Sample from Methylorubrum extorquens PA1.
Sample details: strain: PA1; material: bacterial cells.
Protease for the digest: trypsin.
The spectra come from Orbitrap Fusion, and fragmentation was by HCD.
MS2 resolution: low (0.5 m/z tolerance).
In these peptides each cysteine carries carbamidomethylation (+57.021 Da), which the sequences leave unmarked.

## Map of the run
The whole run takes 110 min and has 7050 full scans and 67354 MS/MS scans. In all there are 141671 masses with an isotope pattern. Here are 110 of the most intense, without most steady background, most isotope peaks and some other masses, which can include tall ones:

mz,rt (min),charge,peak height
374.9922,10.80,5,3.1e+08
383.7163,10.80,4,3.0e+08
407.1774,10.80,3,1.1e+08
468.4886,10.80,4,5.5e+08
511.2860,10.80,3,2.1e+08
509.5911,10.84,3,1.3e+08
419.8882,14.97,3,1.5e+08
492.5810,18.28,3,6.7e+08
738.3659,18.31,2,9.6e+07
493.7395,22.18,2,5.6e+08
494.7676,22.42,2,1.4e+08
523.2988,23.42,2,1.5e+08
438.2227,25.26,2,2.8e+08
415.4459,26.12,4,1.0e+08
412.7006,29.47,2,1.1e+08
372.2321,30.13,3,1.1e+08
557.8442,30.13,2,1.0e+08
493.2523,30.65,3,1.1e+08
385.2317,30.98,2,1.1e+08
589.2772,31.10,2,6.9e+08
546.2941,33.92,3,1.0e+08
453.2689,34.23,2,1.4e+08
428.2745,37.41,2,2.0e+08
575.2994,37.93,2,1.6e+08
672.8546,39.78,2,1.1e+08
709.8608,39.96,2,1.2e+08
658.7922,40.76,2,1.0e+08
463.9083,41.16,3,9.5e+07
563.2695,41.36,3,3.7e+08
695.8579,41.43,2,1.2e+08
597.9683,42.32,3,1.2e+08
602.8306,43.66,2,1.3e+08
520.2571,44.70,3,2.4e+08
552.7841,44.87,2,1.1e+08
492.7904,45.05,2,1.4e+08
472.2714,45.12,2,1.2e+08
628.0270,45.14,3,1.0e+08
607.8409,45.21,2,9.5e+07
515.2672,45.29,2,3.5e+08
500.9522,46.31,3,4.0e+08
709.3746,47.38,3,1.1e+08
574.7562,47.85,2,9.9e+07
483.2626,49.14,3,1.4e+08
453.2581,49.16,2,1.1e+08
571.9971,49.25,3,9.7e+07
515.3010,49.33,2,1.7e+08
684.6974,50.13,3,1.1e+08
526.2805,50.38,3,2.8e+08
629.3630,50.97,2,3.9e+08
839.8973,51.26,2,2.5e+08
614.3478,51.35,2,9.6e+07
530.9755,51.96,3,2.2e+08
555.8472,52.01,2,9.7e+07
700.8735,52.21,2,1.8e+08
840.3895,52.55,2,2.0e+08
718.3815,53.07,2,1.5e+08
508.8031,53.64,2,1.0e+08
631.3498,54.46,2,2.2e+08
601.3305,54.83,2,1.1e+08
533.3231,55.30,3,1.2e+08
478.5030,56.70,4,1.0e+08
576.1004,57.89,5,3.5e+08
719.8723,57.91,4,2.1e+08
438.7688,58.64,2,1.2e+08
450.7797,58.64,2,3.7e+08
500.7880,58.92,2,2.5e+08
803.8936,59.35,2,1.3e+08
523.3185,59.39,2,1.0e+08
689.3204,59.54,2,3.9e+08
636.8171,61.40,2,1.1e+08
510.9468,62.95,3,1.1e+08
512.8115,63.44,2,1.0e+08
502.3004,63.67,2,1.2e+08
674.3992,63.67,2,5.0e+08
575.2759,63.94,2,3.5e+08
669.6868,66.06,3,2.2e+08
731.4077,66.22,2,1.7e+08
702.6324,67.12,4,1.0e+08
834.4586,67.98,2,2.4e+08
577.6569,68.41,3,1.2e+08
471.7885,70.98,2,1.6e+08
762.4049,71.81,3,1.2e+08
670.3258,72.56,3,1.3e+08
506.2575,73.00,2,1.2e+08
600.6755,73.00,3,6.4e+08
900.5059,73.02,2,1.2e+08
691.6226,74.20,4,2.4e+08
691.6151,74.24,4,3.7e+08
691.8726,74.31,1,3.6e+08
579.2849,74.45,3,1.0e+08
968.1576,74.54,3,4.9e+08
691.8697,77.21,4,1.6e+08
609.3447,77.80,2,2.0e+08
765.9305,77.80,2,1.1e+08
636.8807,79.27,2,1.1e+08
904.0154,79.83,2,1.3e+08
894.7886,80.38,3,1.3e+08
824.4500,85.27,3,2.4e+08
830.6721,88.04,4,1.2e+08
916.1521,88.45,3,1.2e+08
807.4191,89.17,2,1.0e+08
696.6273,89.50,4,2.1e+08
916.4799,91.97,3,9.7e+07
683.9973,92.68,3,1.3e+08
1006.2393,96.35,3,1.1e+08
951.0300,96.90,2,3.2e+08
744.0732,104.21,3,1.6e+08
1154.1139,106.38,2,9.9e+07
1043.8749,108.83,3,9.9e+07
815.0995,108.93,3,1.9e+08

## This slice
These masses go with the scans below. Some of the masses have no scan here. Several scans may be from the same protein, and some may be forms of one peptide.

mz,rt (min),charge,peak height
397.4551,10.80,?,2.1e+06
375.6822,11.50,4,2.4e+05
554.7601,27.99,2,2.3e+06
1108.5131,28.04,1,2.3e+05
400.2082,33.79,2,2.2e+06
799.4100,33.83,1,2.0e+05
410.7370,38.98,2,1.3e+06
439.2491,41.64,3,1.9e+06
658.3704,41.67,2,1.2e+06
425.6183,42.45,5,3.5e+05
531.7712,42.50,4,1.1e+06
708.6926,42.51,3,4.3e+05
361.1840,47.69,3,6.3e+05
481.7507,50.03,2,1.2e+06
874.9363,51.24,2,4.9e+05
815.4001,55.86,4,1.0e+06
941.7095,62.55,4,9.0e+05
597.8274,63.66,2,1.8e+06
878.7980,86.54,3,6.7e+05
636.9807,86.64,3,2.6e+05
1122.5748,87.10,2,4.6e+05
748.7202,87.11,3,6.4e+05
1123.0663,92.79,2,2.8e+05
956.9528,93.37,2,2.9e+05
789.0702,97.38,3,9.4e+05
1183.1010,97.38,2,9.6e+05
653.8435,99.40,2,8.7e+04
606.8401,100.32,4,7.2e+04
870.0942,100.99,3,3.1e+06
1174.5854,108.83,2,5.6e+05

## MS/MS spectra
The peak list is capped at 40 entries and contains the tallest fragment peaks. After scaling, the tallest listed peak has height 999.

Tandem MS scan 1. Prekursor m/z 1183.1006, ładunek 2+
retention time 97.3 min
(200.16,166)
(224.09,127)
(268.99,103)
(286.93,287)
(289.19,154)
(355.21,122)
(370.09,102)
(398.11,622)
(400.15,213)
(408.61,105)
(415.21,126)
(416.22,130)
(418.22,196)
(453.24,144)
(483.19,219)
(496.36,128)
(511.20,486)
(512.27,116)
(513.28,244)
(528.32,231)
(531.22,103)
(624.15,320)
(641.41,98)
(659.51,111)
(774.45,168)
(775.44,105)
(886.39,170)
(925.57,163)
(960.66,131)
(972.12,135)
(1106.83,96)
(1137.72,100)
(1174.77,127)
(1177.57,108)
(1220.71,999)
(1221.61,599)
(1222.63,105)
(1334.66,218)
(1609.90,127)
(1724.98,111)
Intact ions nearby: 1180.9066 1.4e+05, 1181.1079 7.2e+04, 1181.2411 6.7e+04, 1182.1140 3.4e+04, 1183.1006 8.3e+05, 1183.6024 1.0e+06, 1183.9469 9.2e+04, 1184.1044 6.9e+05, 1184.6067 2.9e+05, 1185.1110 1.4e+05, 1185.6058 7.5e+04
Assigned peaks:
- y3 +AAK, 289.19
- y4 +E, 418.22
- y5 +I, 531.22
- y6 +Q, 659.51
- y7 +D, 774.45
- y9 +SV, 960.66
- y11 +PY, 1220.71
- y14 +FEI, 1609.90
- y15 +D, 1724.98
- b4, 415.21
- b5 +L, 528.32
- b6 +L, 641.41
- y2-H2O, 200.16
- y5-H2O, 513.28
- b4-NH3, 398.11
- b5-NH3, 511.20
- b8-NH3, 886.39
- b5-NH3 isotope, 512.27
- y7 isotope, 775.44
- y11 isotope, 1221.61
Plausible peptides:
  QSAQLLDFEIPYSVDQIEAAK	99%

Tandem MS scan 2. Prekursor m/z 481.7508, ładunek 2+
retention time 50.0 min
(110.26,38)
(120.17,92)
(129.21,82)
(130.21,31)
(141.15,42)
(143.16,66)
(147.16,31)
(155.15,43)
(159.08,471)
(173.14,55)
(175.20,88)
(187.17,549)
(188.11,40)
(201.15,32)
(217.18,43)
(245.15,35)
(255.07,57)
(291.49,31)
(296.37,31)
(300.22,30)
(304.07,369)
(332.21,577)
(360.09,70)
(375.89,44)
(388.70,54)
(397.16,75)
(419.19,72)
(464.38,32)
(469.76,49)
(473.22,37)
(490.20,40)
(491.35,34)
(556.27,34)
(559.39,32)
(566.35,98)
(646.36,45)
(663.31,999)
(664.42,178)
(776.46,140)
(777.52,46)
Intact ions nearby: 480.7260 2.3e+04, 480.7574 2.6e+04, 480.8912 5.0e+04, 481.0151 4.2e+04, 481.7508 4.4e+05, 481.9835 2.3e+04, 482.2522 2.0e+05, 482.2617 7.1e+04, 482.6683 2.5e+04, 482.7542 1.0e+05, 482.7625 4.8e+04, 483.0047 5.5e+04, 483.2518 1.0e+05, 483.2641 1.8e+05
Assigned peaks:
- y1 +R, 175.20
- y2 +E, 304.07
- y3 +D, 419.19
- y4 +F, 566.35
- y5 +P, 663.31
- y5++, 332.21
- y6 +I, 776.46
- y6++, 388.70
- b2 +SV, 187.17
- b3 +I, 300.22
- b4 +P, 397.16
- y5-NH3, 646.36
- a2, 159.08
- imm F, 120.17
- y5 isotope, 664.42
- y6 isotope, 777.52
Plausible peptides:
  SVIPFDER	99%

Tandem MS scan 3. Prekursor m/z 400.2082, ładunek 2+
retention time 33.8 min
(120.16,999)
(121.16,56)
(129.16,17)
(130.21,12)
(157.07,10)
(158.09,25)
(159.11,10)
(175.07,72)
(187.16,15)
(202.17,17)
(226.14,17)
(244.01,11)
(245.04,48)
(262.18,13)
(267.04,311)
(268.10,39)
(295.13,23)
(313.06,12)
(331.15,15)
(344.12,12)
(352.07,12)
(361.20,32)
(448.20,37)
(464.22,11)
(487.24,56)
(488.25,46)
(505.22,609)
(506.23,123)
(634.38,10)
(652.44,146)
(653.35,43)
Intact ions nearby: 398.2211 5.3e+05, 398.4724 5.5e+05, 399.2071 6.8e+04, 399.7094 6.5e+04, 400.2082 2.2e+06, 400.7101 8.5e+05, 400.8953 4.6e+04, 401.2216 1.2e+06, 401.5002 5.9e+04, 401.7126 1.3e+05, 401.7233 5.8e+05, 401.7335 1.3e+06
Assigned peaks:
- y1 +R, 175.07
- y3 +VS, 361.20
- y4 +S, 448.20
- y5 +G, 505.22
- y6 +F, 652.44
- b2 +FF, 295.13
- y1-NH3, 158.09
- y2-NH3, 245.04
- y5-H2O, 487.24
- a2, 267.04
- y5 isotope, 506.23
- y6 isotope, 653.35
Plausible peptides:
  FFGSVSR	99%

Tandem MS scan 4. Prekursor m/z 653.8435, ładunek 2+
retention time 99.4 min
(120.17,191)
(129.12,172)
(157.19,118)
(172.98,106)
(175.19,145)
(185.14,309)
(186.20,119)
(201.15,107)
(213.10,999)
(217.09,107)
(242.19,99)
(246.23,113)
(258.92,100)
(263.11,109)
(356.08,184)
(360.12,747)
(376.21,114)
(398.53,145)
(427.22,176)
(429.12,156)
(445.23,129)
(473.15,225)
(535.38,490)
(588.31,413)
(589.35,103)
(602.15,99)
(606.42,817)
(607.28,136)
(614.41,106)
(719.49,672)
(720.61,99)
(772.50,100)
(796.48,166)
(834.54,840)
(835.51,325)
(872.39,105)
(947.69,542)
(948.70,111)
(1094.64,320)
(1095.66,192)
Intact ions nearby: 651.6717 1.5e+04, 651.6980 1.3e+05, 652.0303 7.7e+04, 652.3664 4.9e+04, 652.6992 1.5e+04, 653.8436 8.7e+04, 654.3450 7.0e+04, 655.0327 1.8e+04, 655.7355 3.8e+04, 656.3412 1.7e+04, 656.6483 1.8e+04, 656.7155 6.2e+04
Assigned peaks:
- y1 +R, 175.19
- y2 +A, 246.23
- y5 +FAA, 535.38
- y6 +A, 606.42
- y7 +L, 719.49
- y8 +D, 834.54
- y9 +L, 947.69
- y10 +F, 1094.64
- b2 +PD, 213.10
- b3 +F, 360.12
- b5 +LD, 588.31
- b7 +LA, 772.50
- y1-H2O, 157.19
- a2, 185.14
- a4, 445.23
- imm F, 120.17
- y6 isotope, 607.28
- y7 isotope, 720.61
- y8 isotope, 835.51
- y9 isotope, 948.70
- y10 isotope, 1095.66
Plausible peptides:
  PDFLDLAFAAAR	99%

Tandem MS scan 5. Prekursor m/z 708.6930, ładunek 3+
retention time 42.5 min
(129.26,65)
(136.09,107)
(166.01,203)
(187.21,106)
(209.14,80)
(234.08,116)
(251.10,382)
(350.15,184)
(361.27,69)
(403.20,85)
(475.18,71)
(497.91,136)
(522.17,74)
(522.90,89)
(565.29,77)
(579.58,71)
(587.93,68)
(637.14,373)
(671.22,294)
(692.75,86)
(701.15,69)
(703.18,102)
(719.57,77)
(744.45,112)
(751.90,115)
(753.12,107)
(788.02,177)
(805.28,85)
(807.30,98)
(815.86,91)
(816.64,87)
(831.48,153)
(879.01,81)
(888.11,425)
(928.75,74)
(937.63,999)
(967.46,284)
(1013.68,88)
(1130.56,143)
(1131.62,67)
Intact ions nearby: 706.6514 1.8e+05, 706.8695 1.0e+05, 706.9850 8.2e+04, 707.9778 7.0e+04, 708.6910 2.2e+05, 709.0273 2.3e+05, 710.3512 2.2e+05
Assigned peaks:
- y3 +GER, 361.27
- y5 +FE, 637.14
- y9, 967.46
- y10 +Y, 1130.56
- y13++ +GLH, 719.57
- y14++ +H, 788.02
- y15++ +S, 831.48
- y16++ +L, 888.11
- y17++ +V, 937.63
- y18+++ +H, 671.22
- b2 +IH, 251.10
- b3 +V, 350.15
- b9++, 497.91
- b10++ +Y, 579.58
- y7-H2O, 805.28
- y9-H2O++, 475.18
- y16-H2O++, 879.01
- a5, 522.17
- b7 or b14++, 744.45
- imm Y, 136.09
- y10 isotope, 1131.62
Plausible peptides:
  IHVLSHGLHYGSSVFEGER	99%

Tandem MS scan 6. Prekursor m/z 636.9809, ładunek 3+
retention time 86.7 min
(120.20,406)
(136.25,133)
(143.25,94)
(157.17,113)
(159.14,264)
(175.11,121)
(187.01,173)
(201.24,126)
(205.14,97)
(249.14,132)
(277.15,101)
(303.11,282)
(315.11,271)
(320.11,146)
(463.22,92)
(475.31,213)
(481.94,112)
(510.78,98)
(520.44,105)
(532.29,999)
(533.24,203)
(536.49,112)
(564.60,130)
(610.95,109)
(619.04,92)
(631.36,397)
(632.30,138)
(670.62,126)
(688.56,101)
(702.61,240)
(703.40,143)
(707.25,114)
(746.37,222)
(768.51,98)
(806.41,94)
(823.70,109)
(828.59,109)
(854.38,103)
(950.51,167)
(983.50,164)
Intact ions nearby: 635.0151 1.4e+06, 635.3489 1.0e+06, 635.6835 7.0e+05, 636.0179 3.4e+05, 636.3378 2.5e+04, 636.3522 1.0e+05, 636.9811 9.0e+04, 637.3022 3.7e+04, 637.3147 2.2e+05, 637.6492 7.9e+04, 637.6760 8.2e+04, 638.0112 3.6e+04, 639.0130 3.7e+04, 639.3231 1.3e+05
Assigned peaks:
- y1 +R, 175.11
- y3 +GA, 303.11
- y5 +GD, 475.31
- y6 +G, 532.29
- y8 +DV, 746.37
- y10 +GF, 950.51
- b2 +IY, 277.15
- b3 +W, 463.22
- y1-H2O, 157.17
- a2, 249.14
- imm F, 120.20
- imm Y, 136.25
- imm W, 159.14
- y6 isotope, 533.24
Plausible peptides:
  IYWQGPTLGFDVGGDGAR	99%

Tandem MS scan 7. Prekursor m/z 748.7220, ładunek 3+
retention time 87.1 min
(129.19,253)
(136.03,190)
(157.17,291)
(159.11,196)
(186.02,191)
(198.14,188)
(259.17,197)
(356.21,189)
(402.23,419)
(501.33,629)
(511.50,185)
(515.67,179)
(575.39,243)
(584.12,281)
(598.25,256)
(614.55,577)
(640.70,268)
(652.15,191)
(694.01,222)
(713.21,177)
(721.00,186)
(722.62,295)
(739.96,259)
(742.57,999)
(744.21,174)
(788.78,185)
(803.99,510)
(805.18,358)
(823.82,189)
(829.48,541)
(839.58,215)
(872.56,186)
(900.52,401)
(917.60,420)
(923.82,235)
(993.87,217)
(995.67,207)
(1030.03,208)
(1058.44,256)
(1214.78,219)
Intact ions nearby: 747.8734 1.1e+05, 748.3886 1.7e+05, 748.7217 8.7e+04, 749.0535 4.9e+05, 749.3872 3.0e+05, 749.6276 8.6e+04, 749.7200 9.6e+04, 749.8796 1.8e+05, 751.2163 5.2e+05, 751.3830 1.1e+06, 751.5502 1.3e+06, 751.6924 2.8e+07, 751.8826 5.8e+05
Assigned peaks:
- y4, 402.23
- y5 +V, 501.33
- y6 +I, 614.55
- y8 +GA, 742.57
- y9 +S, 829.48
- y10 +A, 900.52
- y13 +GQE, 1214.78
- y15++ +IL, 721.00
- y21++, 1030.03
- b5, 584.12
- b8 +GYI, 917.60
- b17++, 872.56
- y1-H2O, 157.17
- y11++ or b9++, 515.67
- imm Y, 136.03
- imm W, 159.11
Plausible peptides:
  WGEPNGYILGQEASGAIVGGLR	99%

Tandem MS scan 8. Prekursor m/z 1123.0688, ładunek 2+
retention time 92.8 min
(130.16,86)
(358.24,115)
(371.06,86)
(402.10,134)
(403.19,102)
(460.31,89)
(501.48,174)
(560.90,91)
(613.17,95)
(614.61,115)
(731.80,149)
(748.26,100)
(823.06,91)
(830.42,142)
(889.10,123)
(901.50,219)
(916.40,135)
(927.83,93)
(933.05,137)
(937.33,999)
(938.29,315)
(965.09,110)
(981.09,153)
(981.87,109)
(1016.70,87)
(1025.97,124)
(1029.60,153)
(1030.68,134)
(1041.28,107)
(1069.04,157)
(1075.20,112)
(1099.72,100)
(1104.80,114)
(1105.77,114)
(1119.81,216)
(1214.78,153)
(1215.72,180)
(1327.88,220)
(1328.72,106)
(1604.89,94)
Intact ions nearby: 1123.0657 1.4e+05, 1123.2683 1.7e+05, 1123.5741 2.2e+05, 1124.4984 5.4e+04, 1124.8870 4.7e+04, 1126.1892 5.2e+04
Against scan 7, this peptide measures about 0.98 Da heavier. Shared peaks include scan 7's y5, y6 and y13.
Assigned peaks:
- y5, 501.48
- y6 +I, 614.61
- y11, 1029.60
- y13 +GQ, 1214.78
- y14 +L, 1327.88
- y19++, 937.33
- b8-NH3, 901.50
Plausible peptides:
  WGEPN(deam)GYILGQEASGAIVGGLR	55%

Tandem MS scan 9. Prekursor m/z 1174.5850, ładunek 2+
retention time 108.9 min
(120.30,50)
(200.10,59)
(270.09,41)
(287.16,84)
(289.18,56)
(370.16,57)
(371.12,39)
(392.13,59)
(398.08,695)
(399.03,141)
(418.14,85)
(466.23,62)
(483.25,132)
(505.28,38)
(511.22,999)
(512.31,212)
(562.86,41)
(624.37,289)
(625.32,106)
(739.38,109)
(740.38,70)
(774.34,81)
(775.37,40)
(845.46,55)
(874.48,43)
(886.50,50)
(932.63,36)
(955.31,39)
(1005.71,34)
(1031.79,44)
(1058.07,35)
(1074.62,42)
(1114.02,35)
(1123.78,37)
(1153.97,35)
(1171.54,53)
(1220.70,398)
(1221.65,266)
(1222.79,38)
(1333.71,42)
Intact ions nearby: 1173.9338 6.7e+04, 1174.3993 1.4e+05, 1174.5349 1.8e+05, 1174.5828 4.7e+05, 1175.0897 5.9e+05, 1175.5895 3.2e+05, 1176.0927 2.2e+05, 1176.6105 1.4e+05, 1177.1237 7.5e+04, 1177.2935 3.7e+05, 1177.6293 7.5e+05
Compared with scan 1, the neutral mass is about 17.03 Da lighter. Recurring here: scan 1's y3, y4, y7 and y11. Moved by the same mass: scan 1's b4 to 398.08, b5 to 511.22, b6 to 624.37.
Assigned peaks:
- y3 +AAK, 289.18
- y4 +E, 418.14
- y7 +DQI, 774.34
- y11, 1220.70
- y12 +I, 1333.71
- b3 +(pyro)-QSA, 270.09
- b4 +Q, 398.08
- b5 +L, 511.22
- b6 +L, 624.37
- b7 +D, 739.38
- b8 +F, 886.50
- y2-H2O, 200.10
- a4, 370.16
- a5, 483.25
- imm F, 120.30
- b4 isotope, 399.03
- b5 isotope, 512.31
- b6 isotope, 625.32
- y7 isotope, 775.37
- y11 isotope, 1221.65
Plausible peptides:
  (pyro)-QSAQLLDFEIPYSVDQIEAAK	99%

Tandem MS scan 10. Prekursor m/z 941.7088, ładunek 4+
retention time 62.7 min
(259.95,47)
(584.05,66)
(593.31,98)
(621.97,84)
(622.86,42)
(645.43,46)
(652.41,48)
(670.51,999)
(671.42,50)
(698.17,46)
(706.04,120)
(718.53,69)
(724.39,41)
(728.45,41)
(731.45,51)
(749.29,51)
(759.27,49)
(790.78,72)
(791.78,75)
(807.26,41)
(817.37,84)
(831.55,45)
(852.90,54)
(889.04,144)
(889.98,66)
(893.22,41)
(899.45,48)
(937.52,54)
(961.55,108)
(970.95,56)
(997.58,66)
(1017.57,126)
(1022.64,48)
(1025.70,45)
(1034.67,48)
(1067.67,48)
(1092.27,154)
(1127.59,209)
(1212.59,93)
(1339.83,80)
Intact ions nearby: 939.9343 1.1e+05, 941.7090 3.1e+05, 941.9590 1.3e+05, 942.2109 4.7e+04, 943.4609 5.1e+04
Assigned peaks:
- y6, 645.43
- y9 +PFQ, 1017.57
- y12++ +PGA, 621.97
- y13 +P, 1339.83
- y13++, 670.51
- y14++ +A, 706.04
- b13++, 718.53
- b15++ +PE, 831.55
- b16++ +D, 889.04
- b18++ +YQ, 1034.67
- b19++ +D, 1092.27
- b17-H2O++, 961.55
- b20++ or y11-H2O, 1127.59
- b22++ or y23-H2O++, 1212.59
Plausible peptides:
  VITHENRPATSDNPEDYQDAVAPPGAPFQALATNR with an M+1 precursor	40%

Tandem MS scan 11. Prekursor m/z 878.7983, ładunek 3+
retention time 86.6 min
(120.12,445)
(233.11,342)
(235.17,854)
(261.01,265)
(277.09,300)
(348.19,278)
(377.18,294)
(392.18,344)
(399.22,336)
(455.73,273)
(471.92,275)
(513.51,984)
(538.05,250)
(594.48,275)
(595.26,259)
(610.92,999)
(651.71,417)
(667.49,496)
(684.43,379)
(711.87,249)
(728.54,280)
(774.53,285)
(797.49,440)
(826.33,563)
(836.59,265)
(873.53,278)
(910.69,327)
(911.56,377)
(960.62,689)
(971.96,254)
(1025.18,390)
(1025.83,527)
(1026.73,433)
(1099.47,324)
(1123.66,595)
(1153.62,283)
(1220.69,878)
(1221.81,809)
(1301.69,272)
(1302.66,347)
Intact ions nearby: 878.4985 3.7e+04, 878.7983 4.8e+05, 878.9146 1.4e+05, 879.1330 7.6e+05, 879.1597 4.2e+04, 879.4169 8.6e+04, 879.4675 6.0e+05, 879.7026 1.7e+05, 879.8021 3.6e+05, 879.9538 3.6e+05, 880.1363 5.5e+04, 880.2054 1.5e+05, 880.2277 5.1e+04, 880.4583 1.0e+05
Compared with scan 1, this peptide measures about 269.19 Da heavier. The peaks in common include scan 1's y7, y9 and y11. Shifted by that mass: that scan's b4 to 684.43 (b6 here), b5 to 797.49 (b7 here), b6 to 910.69 (b8 here).
Assigned peaks:
- y7, 774.53
- y8 +V, 873.53
- y9 +S, 960.62
- y10 +Y, 1123.66
- y11 +P, 1220.69
- y11++, 610.92
- y12++ +I, 667.49
- b6, 684.43
- b7 +L, 797.49
- b7++, 399.22
- b8 +L, 910.69
- b8++, 455.73
- b9++ +D, 513.51
- b11 +FE, 1301.69
- b11++, 651.71
- imm F, 120.12
- y11 isotope, 1221.81
Plausible peptides:
  LRQSAQLLDFEIPYSVDQIEAAK	90%

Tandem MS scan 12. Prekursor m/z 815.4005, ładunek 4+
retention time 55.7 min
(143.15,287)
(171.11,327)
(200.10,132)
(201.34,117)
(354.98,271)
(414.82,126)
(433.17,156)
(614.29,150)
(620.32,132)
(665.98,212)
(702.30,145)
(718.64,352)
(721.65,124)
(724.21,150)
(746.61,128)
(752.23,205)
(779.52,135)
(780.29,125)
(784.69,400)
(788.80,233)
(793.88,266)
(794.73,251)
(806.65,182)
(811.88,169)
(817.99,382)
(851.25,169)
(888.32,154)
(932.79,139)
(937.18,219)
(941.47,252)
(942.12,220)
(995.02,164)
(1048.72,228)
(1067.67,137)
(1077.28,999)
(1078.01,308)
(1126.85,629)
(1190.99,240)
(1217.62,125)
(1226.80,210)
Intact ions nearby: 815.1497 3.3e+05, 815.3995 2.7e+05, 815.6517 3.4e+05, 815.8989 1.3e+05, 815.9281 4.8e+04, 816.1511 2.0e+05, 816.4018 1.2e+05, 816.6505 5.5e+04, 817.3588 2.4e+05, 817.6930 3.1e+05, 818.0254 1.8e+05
Assigned peaks: no ion series assigned
Plausible peptides: none found

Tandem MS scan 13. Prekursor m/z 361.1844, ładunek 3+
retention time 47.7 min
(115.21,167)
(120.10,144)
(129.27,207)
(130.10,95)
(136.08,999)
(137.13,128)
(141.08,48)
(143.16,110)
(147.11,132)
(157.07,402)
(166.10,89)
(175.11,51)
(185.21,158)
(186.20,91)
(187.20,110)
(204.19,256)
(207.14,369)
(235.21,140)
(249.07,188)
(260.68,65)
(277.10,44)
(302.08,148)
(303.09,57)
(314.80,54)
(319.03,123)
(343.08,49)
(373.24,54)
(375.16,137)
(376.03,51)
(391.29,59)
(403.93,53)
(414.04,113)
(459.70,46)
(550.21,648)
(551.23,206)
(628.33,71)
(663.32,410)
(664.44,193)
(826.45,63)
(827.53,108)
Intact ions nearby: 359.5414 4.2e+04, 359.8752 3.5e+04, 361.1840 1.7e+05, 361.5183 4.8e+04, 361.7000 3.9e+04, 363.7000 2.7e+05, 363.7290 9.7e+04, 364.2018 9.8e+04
Assigned peaks:
- y1 +K, 147.11
- y2 +G, 204.19
- y3 +D, 319.03
- y2-NH3, 187.20
- y3-NH3, 302.08
Plausible peptides:
  PNARWHDGK with an M+1 precursor	35%
  AAEVVENGHR	15%

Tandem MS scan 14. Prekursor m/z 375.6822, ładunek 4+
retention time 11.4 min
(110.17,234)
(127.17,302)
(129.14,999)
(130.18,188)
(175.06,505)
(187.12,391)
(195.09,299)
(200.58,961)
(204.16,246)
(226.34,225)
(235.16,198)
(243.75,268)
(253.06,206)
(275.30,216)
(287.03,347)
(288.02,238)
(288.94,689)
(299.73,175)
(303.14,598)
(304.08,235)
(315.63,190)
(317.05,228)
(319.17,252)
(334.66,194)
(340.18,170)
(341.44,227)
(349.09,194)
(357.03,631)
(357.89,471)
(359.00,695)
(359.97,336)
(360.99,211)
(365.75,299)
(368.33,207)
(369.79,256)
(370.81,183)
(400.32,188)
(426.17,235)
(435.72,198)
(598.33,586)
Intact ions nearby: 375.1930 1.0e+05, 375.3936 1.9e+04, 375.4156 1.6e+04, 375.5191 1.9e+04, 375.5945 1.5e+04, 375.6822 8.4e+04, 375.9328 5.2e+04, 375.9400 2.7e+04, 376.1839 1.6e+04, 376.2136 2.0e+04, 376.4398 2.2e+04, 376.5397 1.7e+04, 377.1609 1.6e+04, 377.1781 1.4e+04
Assigned peaks: no ion series assigned
Plausible peptides: no peptide assigned

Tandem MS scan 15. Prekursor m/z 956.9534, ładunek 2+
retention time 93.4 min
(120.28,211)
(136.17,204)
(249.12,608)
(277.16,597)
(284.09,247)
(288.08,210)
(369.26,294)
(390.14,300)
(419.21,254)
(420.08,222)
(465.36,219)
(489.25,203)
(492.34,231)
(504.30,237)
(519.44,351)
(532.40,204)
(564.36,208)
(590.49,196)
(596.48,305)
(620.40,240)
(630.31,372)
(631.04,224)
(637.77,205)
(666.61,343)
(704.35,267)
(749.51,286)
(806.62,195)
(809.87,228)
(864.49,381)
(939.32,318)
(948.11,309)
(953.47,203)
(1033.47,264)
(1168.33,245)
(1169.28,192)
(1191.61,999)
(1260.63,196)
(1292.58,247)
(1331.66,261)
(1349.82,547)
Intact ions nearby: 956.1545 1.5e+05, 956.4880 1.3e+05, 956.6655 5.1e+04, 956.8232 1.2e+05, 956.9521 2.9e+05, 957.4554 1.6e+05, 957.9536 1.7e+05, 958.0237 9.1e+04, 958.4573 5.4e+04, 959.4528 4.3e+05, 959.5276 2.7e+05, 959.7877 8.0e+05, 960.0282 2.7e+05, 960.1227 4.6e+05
Assigned peaks:
- y4, 492.34
- y5 +Q, 620.40
- y7 +LM, 864.49
- y10 +PDD, 1191.61
- y10++, 596.48
- y11 +T, 1292.58
- y12 +G, 1349.82
- b2 +YL, 277.16
- b4 +MG, 465.36
- b5 +V, 564.36
- y12-H2O, 1331.66
- y12-H2O++, 666.61
- b3-H2O, 390.14
- b7-H2O, 704.35
- a2, 249.12
- precursor-H2O++, 948.11
Plausible peptides:
  YLMGVGTPDDLMQSVMR	99%

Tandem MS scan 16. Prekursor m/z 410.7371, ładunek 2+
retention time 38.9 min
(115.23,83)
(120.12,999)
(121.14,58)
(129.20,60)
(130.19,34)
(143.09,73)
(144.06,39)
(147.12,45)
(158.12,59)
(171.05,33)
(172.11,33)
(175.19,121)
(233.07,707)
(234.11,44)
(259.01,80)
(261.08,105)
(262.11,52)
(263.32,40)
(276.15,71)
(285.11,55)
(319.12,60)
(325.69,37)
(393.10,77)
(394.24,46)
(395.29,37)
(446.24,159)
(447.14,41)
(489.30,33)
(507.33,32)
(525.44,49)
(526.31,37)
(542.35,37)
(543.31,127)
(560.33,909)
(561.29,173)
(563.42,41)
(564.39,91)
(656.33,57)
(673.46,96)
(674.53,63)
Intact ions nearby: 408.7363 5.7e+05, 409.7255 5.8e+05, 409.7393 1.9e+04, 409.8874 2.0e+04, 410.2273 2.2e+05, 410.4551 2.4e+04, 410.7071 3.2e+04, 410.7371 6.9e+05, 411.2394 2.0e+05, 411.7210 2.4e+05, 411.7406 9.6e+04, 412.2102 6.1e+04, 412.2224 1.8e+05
Assigned peaks:
- y1 +R, 175.19
- y2 +T, 276.15
- y4 +GI, 446.24
- y5 +N, 560.33
- y6 +L, 673.46
- b2 +FL, 261.08
- y1-NH3, 158.12
- y5-H2O, 542.35
- y5-NH3, 543.31
- y6-NH3, 656.33
- a2, 233.07
- y4 isotope, 447.14
- y5 isotope, 561.29
Plausible peptides:
  FLNGITR	99%

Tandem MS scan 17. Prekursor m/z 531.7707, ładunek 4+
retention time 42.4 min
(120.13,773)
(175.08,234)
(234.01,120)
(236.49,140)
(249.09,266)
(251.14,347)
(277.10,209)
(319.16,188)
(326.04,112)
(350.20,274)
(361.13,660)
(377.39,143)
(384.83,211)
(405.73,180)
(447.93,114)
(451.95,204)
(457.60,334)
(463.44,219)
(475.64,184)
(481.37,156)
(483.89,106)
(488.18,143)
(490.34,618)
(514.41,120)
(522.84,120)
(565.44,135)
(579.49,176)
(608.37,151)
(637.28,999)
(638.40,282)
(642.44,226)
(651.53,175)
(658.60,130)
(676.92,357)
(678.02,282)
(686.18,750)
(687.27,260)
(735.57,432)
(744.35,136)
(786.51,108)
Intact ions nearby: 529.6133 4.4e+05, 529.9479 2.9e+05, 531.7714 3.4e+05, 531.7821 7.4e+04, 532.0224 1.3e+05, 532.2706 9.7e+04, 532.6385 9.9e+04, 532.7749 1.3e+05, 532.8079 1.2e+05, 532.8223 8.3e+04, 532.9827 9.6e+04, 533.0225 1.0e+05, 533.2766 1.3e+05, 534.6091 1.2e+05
Same neutral mass as scan 5, at another charge and at about the same time. Shared peaks include scan 5's b2, b3, b10++, y3 and y5.
Assigned peaks:
- y1 +R, 175.08
- y3 +GE, 361.13
- y4 +E, 490.34
- y5 +F, 637.28
- y5++, 319.16
- b2 +IH, 251.14
- b3 +V, 350.20
- b10++, 579.49
- b12++ +GS, 651.53
- b12-H2O++, 642.44
- b14-H2O++, 735.57
- b7 or b14++, 744.35
- imm F, 120.13
- y5 isotope, 638.40
Plausible peptides:
  IHVLSHGLHYGSSVFEGER	99%

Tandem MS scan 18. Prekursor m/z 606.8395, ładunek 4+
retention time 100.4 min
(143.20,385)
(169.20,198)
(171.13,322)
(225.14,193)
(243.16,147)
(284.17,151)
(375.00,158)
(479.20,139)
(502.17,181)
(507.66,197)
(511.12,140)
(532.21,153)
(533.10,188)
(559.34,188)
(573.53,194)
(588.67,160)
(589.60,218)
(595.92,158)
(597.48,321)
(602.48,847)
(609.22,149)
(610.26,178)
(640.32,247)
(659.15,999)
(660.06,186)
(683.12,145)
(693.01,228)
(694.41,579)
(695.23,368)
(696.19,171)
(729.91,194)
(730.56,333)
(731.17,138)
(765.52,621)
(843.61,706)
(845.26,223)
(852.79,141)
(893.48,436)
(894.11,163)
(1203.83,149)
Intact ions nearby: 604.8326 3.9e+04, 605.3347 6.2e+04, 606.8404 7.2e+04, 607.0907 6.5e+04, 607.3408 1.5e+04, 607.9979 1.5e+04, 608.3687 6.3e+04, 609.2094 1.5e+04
Assigned peaks:
- y5, 532.21
- y12++, 659.15
- y13++ +A, 694.41
- y14++ +A, 729.91
- y15++ +A, 765.52
- y17++ +GV, 843.61
- y18++ +V, 893.48
- y18+++, 595.92
- b2 +GL, 171.13
- b7, 640.32
- a2, 143.20
- y11 or b14-H2O, 1203.83
Plausible peptides:
  GLGEIGIVGVAAAISNAVYHATGKR	90%

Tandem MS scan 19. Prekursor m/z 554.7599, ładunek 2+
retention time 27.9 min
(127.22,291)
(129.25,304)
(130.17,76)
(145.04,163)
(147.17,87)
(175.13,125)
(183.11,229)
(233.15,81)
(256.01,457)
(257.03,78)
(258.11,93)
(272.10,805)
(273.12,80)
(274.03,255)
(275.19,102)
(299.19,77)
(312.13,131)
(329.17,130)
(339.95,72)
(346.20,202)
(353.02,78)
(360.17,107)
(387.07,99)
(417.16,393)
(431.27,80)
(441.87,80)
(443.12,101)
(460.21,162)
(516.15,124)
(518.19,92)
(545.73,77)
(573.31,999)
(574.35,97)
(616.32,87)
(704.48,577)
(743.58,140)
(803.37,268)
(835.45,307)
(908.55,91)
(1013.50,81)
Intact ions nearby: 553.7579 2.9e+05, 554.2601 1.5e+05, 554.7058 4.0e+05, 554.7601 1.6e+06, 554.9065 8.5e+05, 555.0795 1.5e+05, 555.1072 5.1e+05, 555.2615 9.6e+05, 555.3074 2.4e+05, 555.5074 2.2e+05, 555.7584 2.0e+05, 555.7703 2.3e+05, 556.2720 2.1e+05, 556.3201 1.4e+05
Assigned peaks:
- y1 +K, 147.17
- y3 +AQ, 346.20
- y4 +A, 417.16
- y5 +V, 516.15
- y6 +G, 573.31
- y7 +M, 704.48
- y7++, 353.02
- y8 +M, 835.45
- b2 +GS, 145.04
- b3 +E, 274.03
- y2-NH3, 258.11
- y3-NH3, 329.17
- b2-H2O, 127.22
- b3-H2O, 256.01
- b4-H2O, 387.07
- b5-H2O, 518.19
- y1-H2O or y2-H2O++, 129.25
- precursor-H2O++, 545.73
- y6 isotope, 574.35
Plausible peptides:
  GSEMMGVAAQK	99%

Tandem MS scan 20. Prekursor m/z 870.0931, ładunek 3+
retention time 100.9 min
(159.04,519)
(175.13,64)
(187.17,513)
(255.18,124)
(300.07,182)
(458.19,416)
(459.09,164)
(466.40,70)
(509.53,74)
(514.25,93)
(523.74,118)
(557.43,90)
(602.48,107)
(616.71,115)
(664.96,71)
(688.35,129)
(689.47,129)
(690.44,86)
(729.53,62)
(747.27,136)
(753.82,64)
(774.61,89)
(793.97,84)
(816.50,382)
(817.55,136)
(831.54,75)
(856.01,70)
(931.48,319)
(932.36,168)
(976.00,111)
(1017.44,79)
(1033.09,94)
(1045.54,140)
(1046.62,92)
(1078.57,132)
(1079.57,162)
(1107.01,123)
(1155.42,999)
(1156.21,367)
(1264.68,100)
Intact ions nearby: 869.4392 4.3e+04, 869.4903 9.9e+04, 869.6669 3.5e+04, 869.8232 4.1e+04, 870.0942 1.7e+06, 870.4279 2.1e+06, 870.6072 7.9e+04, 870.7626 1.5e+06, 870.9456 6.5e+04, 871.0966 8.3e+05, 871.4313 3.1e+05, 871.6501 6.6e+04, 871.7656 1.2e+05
Relative to scan 2, the neutral mass is about 1645.77 Da heavier. Recurring here: that scan's b2 and y1. Moved by the same mass, divided by the ion's charge: scan 2's y5++ to 1155.42 (y19++ here).
Assigned peaks:
- y1 +R, 175.13
- y3 +PW, 458.19
- y4 +V, 557.43
- y5 +M, 688.35
- y7 +GA, 816.50
- y8 +D, 931.48
- y8++, 466.40
- y9 +F, 1078.57
- y10 +W, 1264.68
- y11++ +I, 689.47
- y17++, 1033.09
- y18++ +F, 1107.01
- y19++ +P, 1155.42
- b2 +SV, 187.17
- b11++, 616.71
- b18-H2O++, 1017.44
- a9, 1045.54
- imm W, 159.04
- y3 isotope, 459.09
- y7 isotope, 817.55
- y8 isotope, 932.36
Plausible peptides:
  SVIPFDEREGTIWFDGAMVPWR	99%

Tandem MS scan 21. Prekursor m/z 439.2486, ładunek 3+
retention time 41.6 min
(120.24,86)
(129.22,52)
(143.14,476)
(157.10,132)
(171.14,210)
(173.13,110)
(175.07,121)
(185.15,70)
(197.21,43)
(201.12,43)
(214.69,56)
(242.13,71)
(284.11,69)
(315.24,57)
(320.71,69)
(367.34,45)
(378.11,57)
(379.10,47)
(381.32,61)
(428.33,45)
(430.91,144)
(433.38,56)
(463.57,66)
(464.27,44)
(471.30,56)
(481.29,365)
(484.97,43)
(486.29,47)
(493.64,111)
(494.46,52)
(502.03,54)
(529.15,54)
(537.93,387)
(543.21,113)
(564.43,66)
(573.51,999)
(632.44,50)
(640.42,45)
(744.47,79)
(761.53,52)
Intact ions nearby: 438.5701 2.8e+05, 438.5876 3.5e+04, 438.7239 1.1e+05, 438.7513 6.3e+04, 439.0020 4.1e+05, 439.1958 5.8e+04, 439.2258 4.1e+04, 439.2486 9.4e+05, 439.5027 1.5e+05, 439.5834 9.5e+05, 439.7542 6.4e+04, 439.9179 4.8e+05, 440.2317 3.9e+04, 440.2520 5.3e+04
Assigned peaks:
- y1 +R, 175.07
- y5, 632.44
- y6 +E, 761.53
- y6++, 381.32
- y7++ +V, 430.91
- y8++ +T, 481.29
- y9++ +L, 537.93
- y10++ +A, 573.51
- b2 +GL, 171.14
- b3 +A, 242.13
- b10++, 493.64
- y1-H2O, 157.10
- y4-NH3, 486.29
- a2, 143.14
Plausible peptides:
  GLALTVEEATRR	99%

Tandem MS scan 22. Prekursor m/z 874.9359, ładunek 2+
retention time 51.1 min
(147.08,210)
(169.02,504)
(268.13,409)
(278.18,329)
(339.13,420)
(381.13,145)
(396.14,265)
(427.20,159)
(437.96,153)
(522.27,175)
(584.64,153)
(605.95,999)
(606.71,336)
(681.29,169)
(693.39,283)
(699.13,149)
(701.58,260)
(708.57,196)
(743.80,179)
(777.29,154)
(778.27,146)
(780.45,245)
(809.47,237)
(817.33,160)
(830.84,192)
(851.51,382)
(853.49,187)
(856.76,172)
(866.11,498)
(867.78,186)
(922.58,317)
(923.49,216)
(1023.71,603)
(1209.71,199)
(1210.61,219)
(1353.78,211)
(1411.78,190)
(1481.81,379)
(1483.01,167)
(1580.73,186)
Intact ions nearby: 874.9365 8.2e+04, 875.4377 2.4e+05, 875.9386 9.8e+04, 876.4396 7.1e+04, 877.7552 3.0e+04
Assigned peaks:
- y1 +K, 147.08
- y2 +M, 278.18
- y7, 693.39
- y8 +S, 780.45
- y9 +A, 851.51
- y10 +A, 922.58
- y11 +T, 1023.71
- y12 +W, 1209.71
- y14 +GS, 1353.78
- y16 +AG, 1481.81
- y17 +V, 1580.73
- b2 +AP, 169.02
- b3 +V, 268.13
- b4 +A, 339.13
- b5 +G, 396.14
- b7-H2O, 522.27
- b8-H2O, 708.57
- b9-H2O, 809.47
- precursor-H2O++, 866.11
- y10 isotope, 923.49
- y16 isotope, 1483.01
Plausible peptides:
  APVAGGSWTAASSGTAVMK	99%

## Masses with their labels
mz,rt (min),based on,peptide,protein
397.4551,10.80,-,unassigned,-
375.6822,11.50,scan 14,unassigned,-
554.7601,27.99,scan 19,GSEMMGVAAQK,ilvE
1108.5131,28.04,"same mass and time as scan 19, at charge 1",GSEMMGVAAQK,ilvE
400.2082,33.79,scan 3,FFGSVSR,DUF1134 domain-containing protein (A0AAX3WK94)
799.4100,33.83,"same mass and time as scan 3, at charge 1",FFGSVSR,DUF1134 domain-containing protein (A0AAX3WK94)
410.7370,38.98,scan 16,FLNGITR,ilvE
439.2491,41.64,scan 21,GLALTVEEATRR,DUF1134 domain-containing protein (A0AAX3WK94)
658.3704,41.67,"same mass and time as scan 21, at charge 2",GLALTVEEATRR,DUF1134 domain-containing protein (A0AAX3WK94)
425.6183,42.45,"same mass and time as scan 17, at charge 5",IHVLSHGLHYGSSVFEGER,ilvE
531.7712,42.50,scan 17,IHVLSHGLHYGSSVFEGER,ilvE
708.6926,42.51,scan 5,IHVLSHGLHYGSSVFEGER,ilvE
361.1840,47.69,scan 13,PNARWHDGK with an M+1 precursor (only a guess),-
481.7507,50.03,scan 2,SVIPFDER,ilvE
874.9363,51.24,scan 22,APVAGGSWTAASSGTAVMK,Xanthine dehydrogenase family protein molybdopterin-binding subunit (A0AAX3WJ25)
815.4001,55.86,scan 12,unassigned,-
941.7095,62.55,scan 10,VITHENRPATSDNPEDYQDAVAPPGAPFQALATNR with an M+1 precursor (only a guess),"Xanthine dehydrogenase family protein molybdopterin-binding subunit (A0AAX3WJ25), if the peptide is right"
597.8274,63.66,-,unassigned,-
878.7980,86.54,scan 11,LRQSAQLLDFEIPYSVDQIEAAK,ilvE
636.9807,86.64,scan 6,IYWQGPTLGFDVGGDGAR,DUF1134 domain-containing protein (A0AAX3WK94)
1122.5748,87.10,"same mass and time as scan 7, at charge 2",WGEPNGYILGQEASGAIVGGLR,DUF1134 domain-containing protein (A0AAX3WK94)
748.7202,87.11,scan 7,WGEPNGYILGQEASGAIVGGLR,DUF1134 domain-containing protein (A0AAX3WK94)
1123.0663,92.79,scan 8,WGEPN(deam)GYILGQEASGAIVGGLR (uncertain),"DUF1134 domain-containing protein (A0AAX3WK94), if the peptide is right"
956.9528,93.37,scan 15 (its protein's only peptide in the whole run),YLMGVGTPDDLMQSVMR,tgt (rests on one peptide)
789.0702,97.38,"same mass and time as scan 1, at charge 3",QSAQLLDFEIPYSVDQIEAAK,ilvE
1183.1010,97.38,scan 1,QSAQLLDFEIPYSVDQIEAAK,ilvE
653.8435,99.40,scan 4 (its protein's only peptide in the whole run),PDFLDLAFAAAR,tadA (rests on one peptide)
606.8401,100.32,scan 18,GLGEIGIVGVAAAISNAVYHATGKR,Xanthine dehydrogenase family protein molybdopterin-binding subunit (A0AAX3WJ25)
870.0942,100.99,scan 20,SVIPFDEREGTIWFDGAMVPWR,ilvE
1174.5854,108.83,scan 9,(pyro)-QSAQLLDFEIPYSVDQIEAAK,ilvE

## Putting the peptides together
- Scans 1, 2, 5, 9, 11, 16, 17, 19 and 20: 7 peptides of Branched-chain-amino-acid aminotransferase (ilvE, A0A1P8QTZ3, Methylorubrum extorquens). These scans cover residues 2-23, 27-45, 61-83, 104-114 and 215-221 of its 295 residues.
- Scans 3, 6, 7 and 21: 4 peptides of DUF1134 domain-containing protein (KEC54_10165, A0AAX3WK94, Methylorubrum extorquens). These scans cover residues 60-100 and 116-133 of its 205 residues. Scan 8 may belong here too.
- Scans 18 and 22: 2 peptides of Xanthine dehydrogenase family protein molybdopterin-binding subunit (KEC54_04175, A0AAX3WJ25, Methylorubrum extorquens). These scans cover residues 513-531 and 714-738 of its 753 residues. Scan 10 may belong here too.